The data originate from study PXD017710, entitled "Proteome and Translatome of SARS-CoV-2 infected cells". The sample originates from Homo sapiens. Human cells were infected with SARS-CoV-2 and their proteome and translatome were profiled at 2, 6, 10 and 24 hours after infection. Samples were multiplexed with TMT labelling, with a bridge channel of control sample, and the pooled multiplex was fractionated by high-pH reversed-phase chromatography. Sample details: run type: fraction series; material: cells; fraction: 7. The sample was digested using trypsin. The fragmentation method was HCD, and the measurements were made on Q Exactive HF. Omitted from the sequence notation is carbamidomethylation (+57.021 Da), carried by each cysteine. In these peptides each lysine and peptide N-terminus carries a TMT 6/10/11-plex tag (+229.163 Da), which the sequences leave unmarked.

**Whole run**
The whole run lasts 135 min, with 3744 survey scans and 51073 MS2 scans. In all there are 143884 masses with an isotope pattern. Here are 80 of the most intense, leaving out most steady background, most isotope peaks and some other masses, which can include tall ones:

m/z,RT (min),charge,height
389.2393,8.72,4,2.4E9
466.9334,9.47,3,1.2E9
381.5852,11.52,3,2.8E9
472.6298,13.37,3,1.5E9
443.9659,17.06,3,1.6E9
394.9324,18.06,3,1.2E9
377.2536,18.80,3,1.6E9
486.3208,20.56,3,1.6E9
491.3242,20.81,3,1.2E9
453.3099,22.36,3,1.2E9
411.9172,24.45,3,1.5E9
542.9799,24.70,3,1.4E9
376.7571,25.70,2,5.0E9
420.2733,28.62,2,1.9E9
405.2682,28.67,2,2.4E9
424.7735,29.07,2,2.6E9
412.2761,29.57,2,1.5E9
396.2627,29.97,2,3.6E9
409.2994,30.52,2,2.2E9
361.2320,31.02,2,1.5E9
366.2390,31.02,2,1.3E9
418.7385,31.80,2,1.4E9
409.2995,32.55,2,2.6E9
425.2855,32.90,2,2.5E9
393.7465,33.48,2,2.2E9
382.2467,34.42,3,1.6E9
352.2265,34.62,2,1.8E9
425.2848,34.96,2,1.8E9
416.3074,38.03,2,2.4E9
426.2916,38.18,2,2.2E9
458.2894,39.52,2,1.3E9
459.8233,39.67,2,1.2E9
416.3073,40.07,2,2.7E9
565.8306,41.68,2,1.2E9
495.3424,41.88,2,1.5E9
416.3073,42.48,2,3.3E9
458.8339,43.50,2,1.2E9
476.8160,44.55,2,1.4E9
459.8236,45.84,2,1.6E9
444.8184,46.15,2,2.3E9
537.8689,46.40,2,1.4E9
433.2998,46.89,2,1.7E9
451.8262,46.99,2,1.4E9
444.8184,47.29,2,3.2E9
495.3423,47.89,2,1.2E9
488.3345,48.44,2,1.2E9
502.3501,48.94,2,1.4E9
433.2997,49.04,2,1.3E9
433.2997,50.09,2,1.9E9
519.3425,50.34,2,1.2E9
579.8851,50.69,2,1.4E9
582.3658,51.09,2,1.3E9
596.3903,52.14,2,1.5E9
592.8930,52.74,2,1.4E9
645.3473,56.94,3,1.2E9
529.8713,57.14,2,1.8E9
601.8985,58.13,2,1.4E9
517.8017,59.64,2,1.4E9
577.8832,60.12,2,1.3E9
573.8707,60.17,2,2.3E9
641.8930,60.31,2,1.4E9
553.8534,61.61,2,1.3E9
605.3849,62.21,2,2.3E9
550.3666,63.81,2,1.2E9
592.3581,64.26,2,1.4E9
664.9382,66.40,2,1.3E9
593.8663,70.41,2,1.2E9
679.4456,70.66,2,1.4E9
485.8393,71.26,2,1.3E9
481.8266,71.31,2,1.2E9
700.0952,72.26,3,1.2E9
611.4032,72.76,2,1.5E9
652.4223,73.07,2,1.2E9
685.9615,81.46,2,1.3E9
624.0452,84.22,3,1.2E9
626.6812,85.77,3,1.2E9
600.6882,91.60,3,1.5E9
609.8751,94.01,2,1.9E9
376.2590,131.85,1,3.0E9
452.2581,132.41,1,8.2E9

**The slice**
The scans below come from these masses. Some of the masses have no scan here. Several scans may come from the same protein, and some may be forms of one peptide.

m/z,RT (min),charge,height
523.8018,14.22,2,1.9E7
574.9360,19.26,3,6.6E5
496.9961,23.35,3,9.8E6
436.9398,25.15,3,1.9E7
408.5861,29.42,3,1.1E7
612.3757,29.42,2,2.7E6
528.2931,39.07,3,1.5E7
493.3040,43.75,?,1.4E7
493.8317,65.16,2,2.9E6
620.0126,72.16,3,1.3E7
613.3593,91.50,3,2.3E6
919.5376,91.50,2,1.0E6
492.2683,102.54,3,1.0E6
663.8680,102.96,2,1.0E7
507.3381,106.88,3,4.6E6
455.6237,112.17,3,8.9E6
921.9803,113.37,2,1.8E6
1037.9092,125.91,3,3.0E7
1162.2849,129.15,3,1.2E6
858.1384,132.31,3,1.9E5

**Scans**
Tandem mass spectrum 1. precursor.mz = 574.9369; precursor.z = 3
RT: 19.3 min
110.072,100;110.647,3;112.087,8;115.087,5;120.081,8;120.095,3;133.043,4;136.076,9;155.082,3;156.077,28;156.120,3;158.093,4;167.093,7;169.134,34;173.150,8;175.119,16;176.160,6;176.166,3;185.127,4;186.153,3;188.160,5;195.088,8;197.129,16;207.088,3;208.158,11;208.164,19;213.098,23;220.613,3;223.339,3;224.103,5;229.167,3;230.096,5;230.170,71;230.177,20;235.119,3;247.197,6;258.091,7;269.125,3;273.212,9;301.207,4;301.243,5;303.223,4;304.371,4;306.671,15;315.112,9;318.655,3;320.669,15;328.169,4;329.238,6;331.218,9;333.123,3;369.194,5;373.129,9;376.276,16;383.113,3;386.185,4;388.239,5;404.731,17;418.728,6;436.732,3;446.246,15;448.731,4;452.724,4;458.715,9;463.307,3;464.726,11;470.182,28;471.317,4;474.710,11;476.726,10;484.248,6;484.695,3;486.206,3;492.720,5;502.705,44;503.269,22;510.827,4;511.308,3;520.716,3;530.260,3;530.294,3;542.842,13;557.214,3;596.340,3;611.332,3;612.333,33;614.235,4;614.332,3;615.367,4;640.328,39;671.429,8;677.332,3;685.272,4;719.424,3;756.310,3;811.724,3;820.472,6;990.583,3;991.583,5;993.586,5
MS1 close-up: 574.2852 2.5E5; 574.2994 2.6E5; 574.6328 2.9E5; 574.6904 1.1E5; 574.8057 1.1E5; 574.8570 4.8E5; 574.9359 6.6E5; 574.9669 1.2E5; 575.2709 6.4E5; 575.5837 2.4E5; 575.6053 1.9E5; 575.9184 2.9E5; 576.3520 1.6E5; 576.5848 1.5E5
Assigned peaks:
imm H: 110.072
imm C(cam): 133.043
y1: 156.077
y2-H2O: 195.088
y2: 213.098
intact tag: 230.170
a1: 303.223
internal PCG: 315.112
b4 2+: 320.669
internal PVM: 328.169
b1: 331.218
b5 2+: 369.194
y3: 373.129
b6 2+: 418.728
b2: 446.246
y4: 470.182
b7 2+: 484.248
b3: 503.269
y5: 557.214
a4: 612.333
y6: 614.235
b4: 640.328
y7: 685.272
y8: 756.310
Call: TDGHPVMAAGSPCGH
Probability: 99%
Protein: WD repeat-containing protein 36 (WDR36, Q8NI36)

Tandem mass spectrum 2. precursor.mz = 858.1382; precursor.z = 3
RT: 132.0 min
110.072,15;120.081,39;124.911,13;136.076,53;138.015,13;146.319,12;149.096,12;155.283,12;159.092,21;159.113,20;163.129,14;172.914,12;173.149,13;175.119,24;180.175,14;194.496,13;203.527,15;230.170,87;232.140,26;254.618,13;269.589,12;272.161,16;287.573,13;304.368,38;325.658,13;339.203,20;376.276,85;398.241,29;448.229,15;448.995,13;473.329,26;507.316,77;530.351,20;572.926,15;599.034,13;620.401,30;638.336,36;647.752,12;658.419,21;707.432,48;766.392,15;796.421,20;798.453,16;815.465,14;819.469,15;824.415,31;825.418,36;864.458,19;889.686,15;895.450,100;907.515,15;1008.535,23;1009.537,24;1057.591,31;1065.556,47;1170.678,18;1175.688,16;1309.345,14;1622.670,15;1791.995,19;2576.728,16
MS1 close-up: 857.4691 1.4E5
Assigned peaks: no ion series assigned
Call: not identified

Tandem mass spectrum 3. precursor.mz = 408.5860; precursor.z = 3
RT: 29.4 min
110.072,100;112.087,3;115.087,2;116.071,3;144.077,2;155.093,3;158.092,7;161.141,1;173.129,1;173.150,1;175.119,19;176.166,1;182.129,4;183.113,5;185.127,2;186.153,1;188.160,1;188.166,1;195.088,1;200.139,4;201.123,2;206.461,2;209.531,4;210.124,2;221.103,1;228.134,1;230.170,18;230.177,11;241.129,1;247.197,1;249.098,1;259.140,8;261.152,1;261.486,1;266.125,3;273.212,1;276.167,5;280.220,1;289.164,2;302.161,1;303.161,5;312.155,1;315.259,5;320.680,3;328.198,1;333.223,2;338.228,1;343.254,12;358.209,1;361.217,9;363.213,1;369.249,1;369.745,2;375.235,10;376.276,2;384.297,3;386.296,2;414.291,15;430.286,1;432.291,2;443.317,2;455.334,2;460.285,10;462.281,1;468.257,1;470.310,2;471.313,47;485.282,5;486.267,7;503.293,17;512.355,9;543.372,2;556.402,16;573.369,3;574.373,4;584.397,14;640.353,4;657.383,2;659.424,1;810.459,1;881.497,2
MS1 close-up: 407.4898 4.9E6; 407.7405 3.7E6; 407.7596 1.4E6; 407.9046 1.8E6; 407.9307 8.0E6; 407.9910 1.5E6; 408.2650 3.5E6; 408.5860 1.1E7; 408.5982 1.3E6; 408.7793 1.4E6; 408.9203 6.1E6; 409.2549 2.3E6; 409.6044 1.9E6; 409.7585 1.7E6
Assigned peaks:
imm H: 110.072
imm R-NH3: 112.087
y1-NH3: 158.092
internal VT-CO: 173.129
y1: 175.119
internal VT-H2O: 183.113
internal QV-CO: 200.139
internal VT: 201.123
internal QV: 228.134
intact tag: 230.170
y2-NH3: 259.140
internal HQ: 266.125
y2: 276.167
a1: 315.259
y5 2+: 320.680
b1: 343.254
y3-NH3: 358.209
y3: 375.235
a2: 386.296
b2: 414.291
a3: 443.317
b3: 471.313
y4-H2O: 485.282
y4-NH3: 486.267
y4: 503.293
a4: 556.402
b4: 584.397
y5: 640.353
y7: 810.459
y8: 881.497
Call: LAGLHQVTR
Probability: 99%
Protein: Ribonuclease P protein subunit p25 (RPP25, Q9BUL9)

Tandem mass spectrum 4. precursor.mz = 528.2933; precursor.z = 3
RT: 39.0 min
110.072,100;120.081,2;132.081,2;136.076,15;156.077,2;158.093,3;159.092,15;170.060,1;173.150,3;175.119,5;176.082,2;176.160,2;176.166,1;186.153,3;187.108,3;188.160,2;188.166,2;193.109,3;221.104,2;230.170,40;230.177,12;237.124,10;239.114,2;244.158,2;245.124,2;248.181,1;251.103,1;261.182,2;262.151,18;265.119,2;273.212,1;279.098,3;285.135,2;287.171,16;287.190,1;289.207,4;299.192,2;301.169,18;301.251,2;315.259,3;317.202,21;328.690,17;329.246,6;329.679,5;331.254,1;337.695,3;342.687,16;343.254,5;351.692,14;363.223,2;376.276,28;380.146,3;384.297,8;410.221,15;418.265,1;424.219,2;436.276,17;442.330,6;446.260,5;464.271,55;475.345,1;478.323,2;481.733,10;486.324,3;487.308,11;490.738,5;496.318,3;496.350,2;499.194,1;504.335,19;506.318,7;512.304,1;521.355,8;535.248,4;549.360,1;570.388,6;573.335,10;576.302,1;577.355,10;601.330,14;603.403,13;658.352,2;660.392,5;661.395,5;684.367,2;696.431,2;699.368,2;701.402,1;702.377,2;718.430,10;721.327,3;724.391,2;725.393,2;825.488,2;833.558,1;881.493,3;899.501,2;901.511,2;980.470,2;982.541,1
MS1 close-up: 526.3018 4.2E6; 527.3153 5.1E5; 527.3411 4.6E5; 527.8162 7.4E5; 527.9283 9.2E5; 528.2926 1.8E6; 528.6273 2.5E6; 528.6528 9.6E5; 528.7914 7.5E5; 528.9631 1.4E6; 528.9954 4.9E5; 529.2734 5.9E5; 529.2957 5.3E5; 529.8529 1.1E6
Assigned peaks:
imm H: 110.072
imm F: 120.081
imm Y: 136.076
internal HT-H2O: 221.104
intact tag: 230.170
internal TY-CO: 237.124
internal HT: 239.114
y2-NH3 2+: 244.158
internal YD-CO: 251.103
internal TY: 265.119
internal YD: 279.098
internal FH: 285.135
a1: 289.207
b3 2+: 301.169
b1: 317.202
b4-H2O 2+: 342.687
b4 2+: 351.692
y1: 376.276
internal TYD: 380.146
b5-H2O 2+: 424.219
a2: 436.276
b2-H2O: 446.260
b2: 464.271
b6-H2O 2+: 481.733
y2-H2O: 486.324
y2-NH3: 487.308
b6 2+: 490.738
y2: 504.335
a3: 573.335
b3: 601.330
y3: 603.403
b4-H2O: 684.367
y4-NH3: 701.402
b4: 702.377
y4: 718.430
y5: 881.493
b6: 980.470
y6: 982.541
Call: SFHTYDVQK
Probability: 99%
Protein: WD repeat-containing protein 36 (WDR36, Q8NI36)

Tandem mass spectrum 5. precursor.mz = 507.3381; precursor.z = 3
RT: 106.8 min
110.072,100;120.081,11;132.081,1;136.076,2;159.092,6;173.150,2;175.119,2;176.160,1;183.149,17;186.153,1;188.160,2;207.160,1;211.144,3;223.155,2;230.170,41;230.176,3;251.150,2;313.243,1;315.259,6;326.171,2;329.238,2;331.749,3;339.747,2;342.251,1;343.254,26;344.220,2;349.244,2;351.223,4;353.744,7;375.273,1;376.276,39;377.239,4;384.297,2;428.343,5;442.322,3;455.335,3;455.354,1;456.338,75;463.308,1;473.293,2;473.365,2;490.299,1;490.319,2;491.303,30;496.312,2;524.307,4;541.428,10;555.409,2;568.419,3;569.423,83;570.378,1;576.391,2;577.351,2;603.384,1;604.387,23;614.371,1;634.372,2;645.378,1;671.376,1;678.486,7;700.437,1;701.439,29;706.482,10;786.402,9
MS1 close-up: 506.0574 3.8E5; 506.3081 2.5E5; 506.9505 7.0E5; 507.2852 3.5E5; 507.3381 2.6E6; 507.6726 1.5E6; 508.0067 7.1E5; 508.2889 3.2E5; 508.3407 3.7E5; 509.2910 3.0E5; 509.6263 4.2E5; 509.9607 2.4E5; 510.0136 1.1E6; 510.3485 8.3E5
Assigned peaks:
imm H: 110.072
internal LP-CO: 183.149
internal LP: 211.144
internal IH-CO: 223.155
intact tag: 230.170
internal IH: 251.150
a1: 315.259
internal PLD: 326.171
b1: 343.254
y4 2+: 351.223
b4 2+: 353.744
y1: 376.276
a2: 428.343
b2: 456.338
y2-H2O: 473.293
y2: 491.303
a3: 541.428
b3: 569.423
y3: 604.387
a4: 678.486
y4: 701.439
b4: 706.482
Call: LLIHLPLDK
Probability: 99%
Protein: Protein furry homolog-like (FRYL, O94915)
Likely co-fragmented peptide: FFFDVGSNK (3+), giving y2 490.319, b2 524.307, y3 577.351, y4 634.372, b3 671.376, b4 786.402

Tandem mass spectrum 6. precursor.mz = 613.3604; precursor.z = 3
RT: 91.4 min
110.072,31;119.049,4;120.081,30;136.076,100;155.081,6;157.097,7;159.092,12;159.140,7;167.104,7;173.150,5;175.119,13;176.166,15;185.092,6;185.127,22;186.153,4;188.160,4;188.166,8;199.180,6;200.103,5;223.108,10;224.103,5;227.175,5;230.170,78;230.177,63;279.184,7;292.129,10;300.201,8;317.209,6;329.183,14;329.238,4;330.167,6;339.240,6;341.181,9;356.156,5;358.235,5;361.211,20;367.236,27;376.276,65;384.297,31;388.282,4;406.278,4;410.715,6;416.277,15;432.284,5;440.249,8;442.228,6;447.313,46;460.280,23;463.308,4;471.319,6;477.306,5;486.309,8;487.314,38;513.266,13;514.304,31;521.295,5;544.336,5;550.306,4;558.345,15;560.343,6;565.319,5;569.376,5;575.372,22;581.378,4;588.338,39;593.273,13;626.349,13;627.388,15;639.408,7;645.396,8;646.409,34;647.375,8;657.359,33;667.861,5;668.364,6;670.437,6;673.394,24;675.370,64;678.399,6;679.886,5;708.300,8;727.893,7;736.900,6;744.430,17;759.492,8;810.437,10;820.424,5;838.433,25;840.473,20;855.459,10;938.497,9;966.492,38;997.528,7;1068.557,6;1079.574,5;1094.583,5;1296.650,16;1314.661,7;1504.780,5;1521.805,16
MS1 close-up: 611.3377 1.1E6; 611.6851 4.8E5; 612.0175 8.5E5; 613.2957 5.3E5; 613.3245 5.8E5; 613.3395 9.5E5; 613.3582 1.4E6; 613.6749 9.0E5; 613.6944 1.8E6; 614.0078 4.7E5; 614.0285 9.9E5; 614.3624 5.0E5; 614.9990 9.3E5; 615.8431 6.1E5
Assigned peaks:
imm Y: 136.076
intact tag: 230.170
b1: 361.211
y1: 376.276
a2: 432.284
y2: 447.313
b2: 460.280
y3-NH3: 558.345
a3: 560.343
y3: 575.372
b3: 588.338
y4: 646.409
a4: 647.375
b4-H2O: 657.359
b4: 675.370
y5: 759.492
a5: 810.437
b5-H2O: 820.424
b5: 838.433
a6: 938.497
b6: 966.492
b7: 1079.574
Call: MVQSYQLLAQAK
Probability: 99%
Protein: Protein furry homolog-like (FRYL, O94915)

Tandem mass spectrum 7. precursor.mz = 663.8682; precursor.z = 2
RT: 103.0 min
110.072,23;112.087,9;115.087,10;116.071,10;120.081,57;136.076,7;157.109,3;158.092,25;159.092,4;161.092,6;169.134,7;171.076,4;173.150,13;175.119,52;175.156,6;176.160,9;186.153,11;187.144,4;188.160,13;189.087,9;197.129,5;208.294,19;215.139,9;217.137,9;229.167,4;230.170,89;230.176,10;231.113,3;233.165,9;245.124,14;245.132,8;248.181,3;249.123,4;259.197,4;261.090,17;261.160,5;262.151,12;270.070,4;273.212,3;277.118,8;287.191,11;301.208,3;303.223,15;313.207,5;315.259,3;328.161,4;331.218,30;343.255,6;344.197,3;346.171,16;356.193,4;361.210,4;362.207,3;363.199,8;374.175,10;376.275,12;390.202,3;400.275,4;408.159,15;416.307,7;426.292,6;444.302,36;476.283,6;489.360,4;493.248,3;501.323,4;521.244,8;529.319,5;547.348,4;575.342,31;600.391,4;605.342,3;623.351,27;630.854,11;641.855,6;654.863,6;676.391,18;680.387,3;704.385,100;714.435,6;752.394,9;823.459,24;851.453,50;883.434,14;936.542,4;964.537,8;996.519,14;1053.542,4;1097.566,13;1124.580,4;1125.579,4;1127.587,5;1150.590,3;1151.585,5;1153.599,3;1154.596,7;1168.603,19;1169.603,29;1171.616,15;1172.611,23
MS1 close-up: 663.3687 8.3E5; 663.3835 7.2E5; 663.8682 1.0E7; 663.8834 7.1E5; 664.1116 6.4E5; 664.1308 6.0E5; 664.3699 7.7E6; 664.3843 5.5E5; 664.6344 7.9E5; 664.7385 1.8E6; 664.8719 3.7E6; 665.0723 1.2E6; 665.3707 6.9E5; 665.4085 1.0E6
Assigned peaks:
imm R-NH3: 112.087
imm F: 120.081
y1-H2O: 157.109
y1-NH3: 158.092
internal TS-CO: 161.092
internal TS-H2O: 171.076
y1: 175.119
internal IT-CO: 187.144
internal TS: 189.087
internal IT-H2O: 197.129
internal IT: 215.139
internal LM-CO: 217.137
intact tag: 230.170
internal FI-CO: 233.165
y2-NH3: 245.124
internal LM: 245.132
internal EF-CO: 249.123
internal ME: 261.090
internal FI: 261.160
y2: 262.151
internal EF: 277.118
a1: 303.223
b1: 331.218
internal FIT-H2O: 344.197
y3-NH3: 346.171
internal FIT: 362.207
y3: 363.199
internal LME: 374.175
internal EFI: 390.202
internal MEF: 408.159
a2: 416.307
b2-H2O: 426.292
b2: 444.302
y4: 476.283
internal LMEF: 521.244
a3: 547.348
b3: 575.342
y5-H2O: 605.342
y5: 623.351
parent-H2O 2+: 654.863
a4: 676.391
b4: 704.385
y6: 752.394
a5: 823.459
b5: 851.453
y7: 883.434
a6: 936.542
b6: 964.537
y8: 996.519
Call: TLMEFITSR
Probability: 99%
Protein: Protein furry homolog-like (FRYL, O94915)

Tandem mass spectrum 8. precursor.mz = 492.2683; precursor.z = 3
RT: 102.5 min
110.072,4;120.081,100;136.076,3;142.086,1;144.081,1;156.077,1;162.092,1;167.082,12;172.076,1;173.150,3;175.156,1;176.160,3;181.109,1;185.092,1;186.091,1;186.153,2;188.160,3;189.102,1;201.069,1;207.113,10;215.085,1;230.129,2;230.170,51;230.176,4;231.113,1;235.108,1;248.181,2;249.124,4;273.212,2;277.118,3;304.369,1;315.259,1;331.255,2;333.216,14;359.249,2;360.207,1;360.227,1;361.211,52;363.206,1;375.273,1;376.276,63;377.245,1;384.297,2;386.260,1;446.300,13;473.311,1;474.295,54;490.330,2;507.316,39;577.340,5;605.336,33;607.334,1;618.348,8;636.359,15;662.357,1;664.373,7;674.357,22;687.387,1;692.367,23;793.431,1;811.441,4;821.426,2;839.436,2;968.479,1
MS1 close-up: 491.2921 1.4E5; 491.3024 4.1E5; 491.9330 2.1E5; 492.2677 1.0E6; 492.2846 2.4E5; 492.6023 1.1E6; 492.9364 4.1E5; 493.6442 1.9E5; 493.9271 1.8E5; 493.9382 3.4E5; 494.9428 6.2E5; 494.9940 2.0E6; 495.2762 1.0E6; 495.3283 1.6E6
Assigned peaks:
imm F: 120.081
internal SF-CO: 207.113
intact tag: 230.170
internal SF: 235.108
internal FE-CO: 249.124
internal FE: 277.118
a1: 333.216
y1-NH3: 359.249
b1: 361.211
y1: 376.276
a2: 446.300
b2: 474.295
y2: 507.316
a3: 577.340
b3: 605.336
y3-H2O: 618.348
y3: 636.359
a4: 664.373
b4-H2O: 674.357
b4: 692.367
a5: 811.441
b5-H2O: 821.426
b5: 839.436
b6: 968.479
Call: MIMSFEMK
Probability: 99%
Protein: U2 snRNP-associated SURP motif-containing protein (U2SURP, O15042)

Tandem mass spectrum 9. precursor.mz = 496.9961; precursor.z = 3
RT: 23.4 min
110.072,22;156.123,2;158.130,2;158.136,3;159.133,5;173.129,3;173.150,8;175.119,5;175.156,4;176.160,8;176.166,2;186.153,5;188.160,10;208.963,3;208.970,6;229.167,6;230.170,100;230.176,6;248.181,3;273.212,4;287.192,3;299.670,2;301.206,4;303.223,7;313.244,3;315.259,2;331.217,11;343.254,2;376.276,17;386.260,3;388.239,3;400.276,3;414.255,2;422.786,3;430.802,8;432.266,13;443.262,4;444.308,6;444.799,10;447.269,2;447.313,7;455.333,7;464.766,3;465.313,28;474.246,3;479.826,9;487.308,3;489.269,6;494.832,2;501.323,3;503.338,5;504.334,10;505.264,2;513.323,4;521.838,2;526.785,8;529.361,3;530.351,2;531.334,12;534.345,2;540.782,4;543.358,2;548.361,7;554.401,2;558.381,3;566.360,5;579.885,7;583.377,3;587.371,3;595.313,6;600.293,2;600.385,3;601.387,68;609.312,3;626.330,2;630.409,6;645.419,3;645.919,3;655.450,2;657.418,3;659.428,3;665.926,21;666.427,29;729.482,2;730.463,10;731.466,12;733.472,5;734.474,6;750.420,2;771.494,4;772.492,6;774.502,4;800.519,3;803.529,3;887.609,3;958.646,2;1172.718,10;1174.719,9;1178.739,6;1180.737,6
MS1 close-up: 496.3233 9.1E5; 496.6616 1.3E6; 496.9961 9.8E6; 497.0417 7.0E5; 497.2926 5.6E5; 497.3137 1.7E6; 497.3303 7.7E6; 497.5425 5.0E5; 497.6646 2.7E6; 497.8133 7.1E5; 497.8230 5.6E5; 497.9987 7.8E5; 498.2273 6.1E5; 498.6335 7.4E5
Assigned peaks:
intact tag: 230.170
y1: 376.276
b4 2+: 444.799
y5 2+: 479.826
a3: 503.338
b3-H2O: 513.323
y6-NH3 2+: 521.838
y3: 530.351
b3: 531.334
y4-H2O: 583.377
y4: 601.387
y5: 958.646
Call: SITKAPGK
Probability: 40%
Other possibilities: AVTTPGKK, probability 20%
The evidence is split between these peptides.

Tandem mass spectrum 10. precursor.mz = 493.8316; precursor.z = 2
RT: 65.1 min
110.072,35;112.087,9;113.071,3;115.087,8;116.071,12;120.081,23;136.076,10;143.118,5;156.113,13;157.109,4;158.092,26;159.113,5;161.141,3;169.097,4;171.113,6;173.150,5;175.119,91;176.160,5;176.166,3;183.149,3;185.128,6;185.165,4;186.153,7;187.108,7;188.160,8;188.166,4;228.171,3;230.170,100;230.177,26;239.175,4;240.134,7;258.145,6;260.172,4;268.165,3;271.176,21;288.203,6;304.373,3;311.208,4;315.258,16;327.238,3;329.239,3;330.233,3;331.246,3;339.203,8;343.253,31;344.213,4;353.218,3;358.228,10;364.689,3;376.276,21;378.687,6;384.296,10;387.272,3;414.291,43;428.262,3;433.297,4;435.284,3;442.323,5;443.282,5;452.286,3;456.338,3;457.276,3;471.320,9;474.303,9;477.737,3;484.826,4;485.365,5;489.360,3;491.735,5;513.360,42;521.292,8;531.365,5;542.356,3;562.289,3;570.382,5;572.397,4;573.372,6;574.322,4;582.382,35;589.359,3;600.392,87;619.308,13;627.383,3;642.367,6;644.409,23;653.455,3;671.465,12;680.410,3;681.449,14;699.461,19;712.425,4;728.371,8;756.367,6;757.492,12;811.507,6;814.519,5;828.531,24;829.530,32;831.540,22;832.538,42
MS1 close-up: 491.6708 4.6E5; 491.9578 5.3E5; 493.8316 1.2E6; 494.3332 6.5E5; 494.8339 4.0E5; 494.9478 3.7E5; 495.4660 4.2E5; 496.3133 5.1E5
Assigned peaks:
imm R-NH3: 112.087
internal AV-CO: 143.118
y1-H2O: 157.109
y1-NH3: 158.092
internal VS-CO: 159.113
internal VS-H2O: 169.097
internal AV: 171.113
y1: 175.119
internal VS: 187.108
intact tag: 230.170
internal AVS-H2O: 240.134
internal AVS: 258.145
y2-NH3: 271.176
y2: 288.203
a1: 315.258
b1: 343.253
y3: 387.272
b2: 414.291
y4-NH3: 457.276
y4: 474.303
parent-H2O 2+: 484.826
a3: 485.365
b3: 513.360
a4: 572.397
y5: 573.372
b4-H2O: 582.382
b4: 600.392
y6-NH3: 627.383
y6: 644.409
a5: 671.465
b5-H2O: 681.449
b5: 699.461
Call: LAVSVLR
Probability: 99%
Protein: Protein furry homolog-like (FRYL, O94915)

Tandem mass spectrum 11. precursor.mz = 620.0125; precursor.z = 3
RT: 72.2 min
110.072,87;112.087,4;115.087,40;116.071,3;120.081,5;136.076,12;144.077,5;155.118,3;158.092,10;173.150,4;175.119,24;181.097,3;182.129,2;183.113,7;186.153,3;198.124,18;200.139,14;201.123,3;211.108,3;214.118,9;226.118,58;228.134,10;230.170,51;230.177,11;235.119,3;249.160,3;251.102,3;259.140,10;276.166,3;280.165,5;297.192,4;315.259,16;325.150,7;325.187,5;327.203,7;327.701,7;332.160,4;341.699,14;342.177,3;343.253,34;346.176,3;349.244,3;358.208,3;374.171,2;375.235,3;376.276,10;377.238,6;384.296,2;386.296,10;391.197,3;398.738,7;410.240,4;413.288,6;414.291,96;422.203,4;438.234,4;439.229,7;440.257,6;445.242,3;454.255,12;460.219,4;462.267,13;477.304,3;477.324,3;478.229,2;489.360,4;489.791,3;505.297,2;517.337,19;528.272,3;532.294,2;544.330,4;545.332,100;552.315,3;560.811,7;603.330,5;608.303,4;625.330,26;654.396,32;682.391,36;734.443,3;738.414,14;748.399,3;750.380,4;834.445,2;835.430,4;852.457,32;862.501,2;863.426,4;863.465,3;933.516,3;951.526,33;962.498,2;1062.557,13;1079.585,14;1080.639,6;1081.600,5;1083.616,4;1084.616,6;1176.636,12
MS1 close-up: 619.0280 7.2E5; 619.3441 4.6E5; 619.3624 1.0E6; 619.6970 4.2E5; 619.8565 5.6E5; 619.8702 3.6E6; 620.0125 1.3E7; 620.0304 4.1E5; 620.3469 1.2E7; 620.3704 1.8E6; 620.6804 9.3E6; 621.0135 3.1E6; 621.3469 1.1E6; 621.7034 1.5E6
Assigned peaks:
imm H: 110.072
imm R-NH3: 112.087
imm Y: 136.076
y1-NH3: 158.092
y1: 175.119
internal VT-H2O: 183.113
internal PQ-CO: 198.124
internal QV-CO: 200.139
internal VT: 201.123
internal VN: 214.118
internal PQ: 226.118
internal QV: 228.134
intact tag: 230.170
internal HP: 235.119
internal YS: 251.102
y2-NH3: 259.140
y2: 276.166
a1: 315.259
internal PQV: 325.187
internal VNI: 327.203
b4 2+: 341.699
internal QVN: 342.177
b1: 343.253
y3-NH3: 358.208
y3: 375.235
a2: 386.296
internal NIY: 391.197
b2: 414.291
internal PQVN: 439.229
y4-NH3: 445.242
b6 2+: 454.255
y4: 462.267
internal NIYS: 478.229
a3: 517.337
b3: 545.332
internal PQVNI: 552.315
b8 2+: 560.811
y5-NH3: 608.303
y5: 625.330
a4: 654.396
b4: 682.391
y6: 738.414
y7-H2O: 834.445
y7-NH3: 835.430
y7: 852.457
y8-H2O: 933.516
y8: 951.526
y9-NH3: 1062.557
y9: 1079.585
y10: 1176.636
Call: IAMHPQVNIYSVTR
Probability: 99%
Protein: Fascin (FSCN1, Q16658)

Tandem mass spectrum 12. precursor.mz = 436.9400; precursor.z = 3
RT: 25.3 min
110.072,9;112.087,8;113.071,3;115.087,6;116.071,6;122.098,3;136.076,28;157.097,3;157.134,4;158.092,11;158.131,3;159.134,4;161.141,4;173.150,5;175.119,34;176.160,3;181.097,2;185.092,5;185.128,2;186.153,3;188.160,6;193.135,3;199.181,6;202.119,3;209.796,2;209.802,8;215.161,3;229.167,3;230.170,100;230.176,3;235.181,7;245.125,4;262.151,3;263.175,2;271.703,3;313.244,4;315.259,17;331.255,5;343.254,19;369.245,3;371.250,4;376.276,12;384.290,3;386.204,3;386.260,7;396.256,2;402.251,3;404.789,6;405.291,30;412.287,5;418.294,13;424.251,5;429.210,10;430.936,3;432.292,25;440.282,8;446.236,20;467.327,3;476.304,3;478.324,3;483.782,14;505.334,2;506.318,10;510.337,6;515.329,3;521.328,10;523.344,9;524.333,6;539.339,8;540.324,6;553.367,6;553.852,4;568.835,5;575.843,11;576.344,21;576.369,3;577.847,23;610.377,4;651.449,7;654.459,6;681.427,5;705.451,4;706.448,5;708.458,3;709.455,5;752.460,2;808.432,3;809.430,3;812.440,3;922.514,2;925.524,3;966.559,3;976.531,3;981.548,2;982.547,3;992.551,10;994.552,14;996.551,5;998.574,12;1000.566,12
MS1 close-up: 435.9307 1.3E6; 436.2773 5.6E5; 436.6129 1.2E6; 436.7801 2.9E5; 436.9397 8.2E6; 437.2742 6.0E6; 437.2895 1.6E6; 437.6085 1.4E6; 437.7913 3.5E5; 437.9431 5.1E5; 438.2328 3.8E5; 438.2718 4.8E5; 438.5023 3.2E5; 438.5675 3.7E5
Assigned peaks:
imm R-NH3: 112.087
imm Y: 136.076
y1-NH3: 158.092
y1: 175.119
intact tag: 230.170
y2-NH3: 245.125
y2: 262.151
a1: 315.259
b1: 343.254
y5 2+: 402.251
y4-NH3: 429.210
parent-H2O 3+: 430.936
b3 2+: 432.292
y4: 446.236
a2: 478.324
y6 2+: 483.782
b2: 506.318
b5-H2O 2+: 515.329
b5 2+: 524.333
y6: 966.559
Call: IYKPSSR
Probability: 95%
Protein: U2 snRNP-associated SURP motif-containing protein (U2SURP, O15042)

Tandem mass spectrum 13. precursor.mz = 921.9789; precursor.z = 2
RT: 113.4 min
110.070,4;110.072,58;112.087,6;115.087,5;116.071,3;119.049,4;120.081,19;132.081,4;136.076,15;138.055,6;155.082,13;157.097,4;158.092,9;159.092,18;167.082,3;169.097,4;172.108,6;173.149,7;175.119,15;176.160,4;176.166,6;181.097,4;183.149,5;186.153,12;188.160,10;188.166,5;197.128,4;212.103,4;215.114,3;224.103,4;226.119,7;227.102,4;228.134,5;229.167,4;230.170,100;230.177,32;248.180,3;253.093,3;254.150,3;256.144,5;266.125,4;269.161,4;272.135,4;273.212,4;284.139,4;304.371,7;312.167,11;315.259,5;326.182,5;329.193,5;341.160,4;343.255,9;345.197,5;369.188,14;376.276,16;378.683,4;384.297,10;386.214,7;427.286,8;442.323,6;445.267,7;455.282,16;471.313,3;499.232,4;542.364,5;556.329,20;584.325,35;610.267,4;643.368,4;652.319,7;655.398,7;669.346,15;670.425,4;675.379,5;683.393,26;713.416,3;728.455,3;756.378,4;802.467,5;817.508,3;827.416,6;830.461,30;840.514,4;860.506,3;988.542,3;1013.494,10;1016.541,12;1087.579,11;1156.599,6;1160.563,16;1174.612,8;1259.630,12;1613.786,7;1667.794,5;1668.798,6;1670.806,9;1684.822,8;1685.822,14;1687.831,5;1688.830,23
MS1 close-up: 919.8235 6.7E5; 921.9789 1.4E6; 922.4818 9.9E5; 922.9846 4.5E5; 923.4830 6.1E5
Assigned peaks: no ion series assigned
Call: unidentified

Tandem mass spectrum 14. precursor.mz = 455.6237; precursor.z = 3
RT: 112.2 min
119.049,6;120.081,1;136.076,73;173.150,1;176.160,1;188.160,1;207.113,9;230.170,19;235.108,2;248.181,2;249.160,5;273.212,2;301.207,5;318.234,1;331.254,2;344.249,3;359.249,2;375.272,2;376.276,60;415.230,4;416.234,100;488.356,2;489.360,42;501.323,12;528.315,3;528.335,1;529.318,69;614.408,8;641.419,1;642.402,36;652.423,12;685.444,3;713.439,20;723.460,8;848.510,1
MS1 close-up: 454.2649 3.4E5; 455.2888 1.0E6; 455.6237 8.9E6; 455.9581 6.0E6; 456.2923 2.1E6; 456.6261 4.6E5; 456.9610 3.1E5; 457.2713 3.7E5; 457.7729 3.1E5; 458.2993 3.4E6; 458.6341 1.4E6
Assigned peaks:
imm Y: 136.076
internal AY-CO: 207.113
intact tag: 230.170
internal AY: 235.108
a1: 273.212
b1: 301.207
y1-NH3: 359.249
y1: 376.276
b2: 416.234
y2: 489.360
a3: 501.323
b3: 529.318
a4: 614.408
b4: 642.402
y3: 652.423
a5: 685.444
b5: 713.439
y4: 723.460
Call: ADLIAYLK
Probability: 99%
Protein: Cytochrome c (CYCS, P99999)

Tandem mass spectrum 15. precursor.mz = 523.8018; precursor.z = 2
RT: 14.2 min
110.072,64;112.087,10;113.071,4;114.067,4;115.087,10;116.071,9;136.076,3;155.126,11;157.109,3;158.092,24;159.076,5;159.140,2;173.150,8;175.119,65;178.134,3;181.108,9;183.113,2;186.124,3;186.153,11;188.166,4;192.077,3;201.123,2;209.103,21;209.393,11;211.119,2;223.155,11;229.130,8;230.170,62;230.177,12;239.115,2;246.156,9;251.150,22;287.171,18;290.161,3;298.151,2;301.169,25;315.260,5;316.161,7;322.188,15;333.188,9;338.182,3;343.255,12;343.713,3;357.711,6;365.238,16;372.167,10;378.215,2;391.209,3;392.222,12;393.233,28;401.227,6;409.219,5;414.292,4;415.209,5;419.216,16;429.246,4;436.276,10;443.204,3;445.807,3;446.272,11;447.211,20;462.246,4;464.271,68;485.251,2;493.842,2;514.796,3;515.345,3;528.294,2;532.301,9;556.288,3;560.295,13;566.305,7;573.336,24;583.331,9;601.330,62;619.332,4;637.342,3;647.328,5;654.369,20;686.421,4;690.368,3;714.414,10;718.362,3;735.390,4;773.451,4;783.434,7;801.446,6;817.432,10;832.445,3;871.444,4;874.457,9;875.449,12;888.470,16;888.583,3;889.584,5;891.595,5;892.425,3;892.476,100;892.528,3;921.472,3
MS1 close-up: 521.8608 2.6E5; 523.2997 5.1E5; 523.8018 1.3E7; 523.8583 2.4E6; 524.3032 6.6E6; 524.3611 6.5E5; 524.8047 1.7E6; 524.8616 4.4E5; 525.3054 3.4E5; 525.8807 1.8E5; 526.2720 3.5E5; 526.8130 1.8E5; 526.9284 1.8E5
Assigned peaks:
imm H: 110.072
imm R-NH3: 112.087
imm Y: 136.076
y1-H2O: 157.109
y1-NH3: 158.092
internal SA: 159.076
y1: 175.119
internal AH-CO: 181.108
internal LS-H2O: 183.113
internal LS: 201.123
internal AH: 209.103
internal HL-CO: 223.155
y2-NH3: 229.130
intact tag: 230.170
y2: 246.156
internal HL: 251.150
y3-NH3: 316.161
internal AHL: 322.188
y3: 333.188
internal HLS: 338.182
b4 2+: 357.711
a1: 365.238
b5-H2O 2+: 392.222
b1: 393.233
b5 2+: 401.227
internal AHLS: 409.219
y4-NH3: 429.246
a2: 436.276
y4: 446.272
b2: 464.271
parent-H2O 2+: 514.796
y5-NH3: 566.305
a3: 573.336
y5: 583.331
b3: 601.330
y6-NH3: 637.342
y6: 654.369
a4: 686.421
b4: 714.414
a5: 773.451
b5-H2O: 783.434
b5: 801.446
Call: YAHLSAR
Probability: 99%
Protein: Fascin (FSCN1, Q16658)

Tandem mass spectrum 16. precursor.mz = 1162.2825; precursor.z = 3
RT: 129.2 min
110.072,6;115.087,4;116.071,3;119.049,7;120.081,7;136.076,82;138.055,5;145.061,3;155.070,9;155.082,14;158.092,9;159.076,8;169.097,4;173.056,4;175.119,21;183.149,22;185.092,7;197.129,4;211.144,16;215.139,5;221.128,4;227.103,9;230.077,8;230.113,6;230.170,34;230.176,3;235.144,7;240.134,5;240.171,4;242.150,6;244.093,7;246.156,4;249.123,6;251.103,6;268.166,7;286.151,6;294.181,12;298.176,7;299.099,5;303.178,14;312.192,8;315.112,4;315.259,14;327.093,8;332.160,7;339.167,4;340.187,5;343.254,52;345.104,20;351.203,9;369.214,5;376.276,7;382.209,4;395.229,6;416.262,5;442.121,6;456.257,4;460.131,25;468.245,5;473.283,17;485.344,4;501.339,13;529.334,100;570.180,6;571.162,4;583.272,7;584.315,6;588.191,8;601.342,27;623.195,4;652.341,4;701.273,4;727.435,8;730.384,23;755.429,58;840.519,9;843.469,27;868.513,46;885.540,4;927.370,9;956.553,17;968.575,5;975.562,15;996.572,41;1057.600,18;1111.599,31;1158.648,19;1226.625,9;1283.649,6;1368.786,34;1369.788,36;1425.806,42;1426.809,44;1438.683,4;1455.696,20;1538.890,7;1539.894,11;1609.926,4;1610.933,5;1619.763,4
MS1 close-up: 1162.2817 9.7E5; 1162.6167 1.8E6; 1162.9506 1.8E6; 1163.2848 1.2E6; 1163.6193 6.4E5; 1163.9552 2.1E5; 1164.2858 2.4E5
Assigned peaks:
imm Y: 136.076
internal N[+0.9840]G-CO: 145.061
internal GP: 155.082
y1-NH3: 158.092
internal SA: 159.076
internal N[+0.9840]G: 173.056
y1: 175.119
internal PL-CO: 183.149
internal LT-H2O: 197.129
internal PL: 211.144
internal LT: 215.139
internal PE: 227.103
internal N[+0.9840]GG: 230.077
internal SAA: 230.113
intact tag: 230.170
internal LQ: 242.150
internal QD: 244.093
y2: 246.156
internal LGP: 268.166
y3-NH3: 286.151
internal PLT-H2O: 294.181
y3: 303.178
internal PLT: 312.192
a1: 315.259
internal PEL: 340.187
b1: 343.254
internal DN[+0.9840]GG: 345.104
internal GPLT: 369.214
y4: 416.262
y5-NH3: 456.257
internal PELQ: 468.245
y5: 473.283
a2: 501.339
b2: 529.334
internal PELQD: 583.272
y6-NH3: 584.315
y6: 601.342
a4: 727.435
y7: 730.384
b4: 755.429
a5: 840.519
y8: 843.469
b5: 868.513
y9: 956.553
a6: 968.575
b6: 996.572
y10: 1057.600
b7: 1111.599
y11: 1158.648
b8: 1226.625
b9: 1283.649
y13: 1368.786
y13 13C: 1369.788
y14: 1425.806
y14 13C: 1426.809
b11: 1455.696
y15: 1538.890
y15 13C: 1539.894
y16: 1609.926
y16 13C: 1610.933
Call: LWPELQDN[+0.9840]GGDYVSAALGPLTTLLEQGLGAR
Probability: 90%
Protein: Nucleolar protein 6 (NOL6, Q9H6R4)

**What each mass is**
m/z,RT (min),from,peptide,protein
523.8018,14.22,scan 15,YAHLSAR,FSCN1
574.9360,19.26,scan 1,TDGHPVMAAGSPCGH,WDR36
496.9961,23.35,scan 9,SITKAPGK (only a guess),-
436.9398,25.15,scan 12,IYKPSSR,U2SURP
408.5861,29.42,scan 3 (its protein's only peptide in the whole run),LAGLHQVTR,RPP25 (rests on one peptide)
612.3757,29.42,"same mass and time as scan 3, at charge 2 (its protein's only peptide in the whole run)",LAGLHQVTR,RPP25 (rests on one peptide)
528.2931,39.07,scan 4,SFHTYDVQK,WDR36
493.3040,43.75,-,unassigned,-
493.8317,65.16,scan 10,LAVSVLR,FRYL
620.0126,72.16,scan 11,IAMHPQVNIYSVTR,FSCN1
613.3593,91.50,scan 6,MVQSYQLLAQAK,FRYL
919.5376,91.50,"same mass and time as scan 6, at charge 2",MVQSYQLLAQAK,FRYL
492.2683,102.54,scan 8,MIMSFEMK,U2SURP
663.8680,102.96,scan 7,TLMEFITSR,FRYL
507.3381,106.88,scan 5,LLIHLPLDK,FRYL
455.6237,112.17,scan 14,ADLIAYLK,CYCS
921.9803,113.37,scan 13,unassigned,-
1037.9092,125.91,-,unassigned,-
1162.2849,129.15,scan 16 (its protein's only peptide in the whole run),LWPELQDN[+0.9840]GGDYVSAALGPLTTLLEQGLGAR,NOL6 (rests on one peptide)
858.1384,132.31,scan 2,unassigned,-

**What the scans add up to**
- Scans 1 and 4: 2 peptides of WD repeat-containing protein 36 (WDR36, Q8NI36). These scans cover residues 49-57 and 243-257 of its 895 residues.
- Scans 5, 6, 7 and 10: 4 peptides of Protein furry homolog-like (FRYL, O94915). These scans cover residues 705-711, 1752-1760, 2029-2037 and 2992-3003 of its 3013 residues.
- Scans 8 and 12: 2 peptides of U2 snRNP-associated SURP motif-containing protein (U2SURP, O15042). These scans cover residues 157-163 and 342-349 of its 1029 residues.
- Scans 11 and 15: 2 peptides of Fascin (FSCN1, Q16658). These scans cover residues 136-149 and 152-158 of its 493 residues.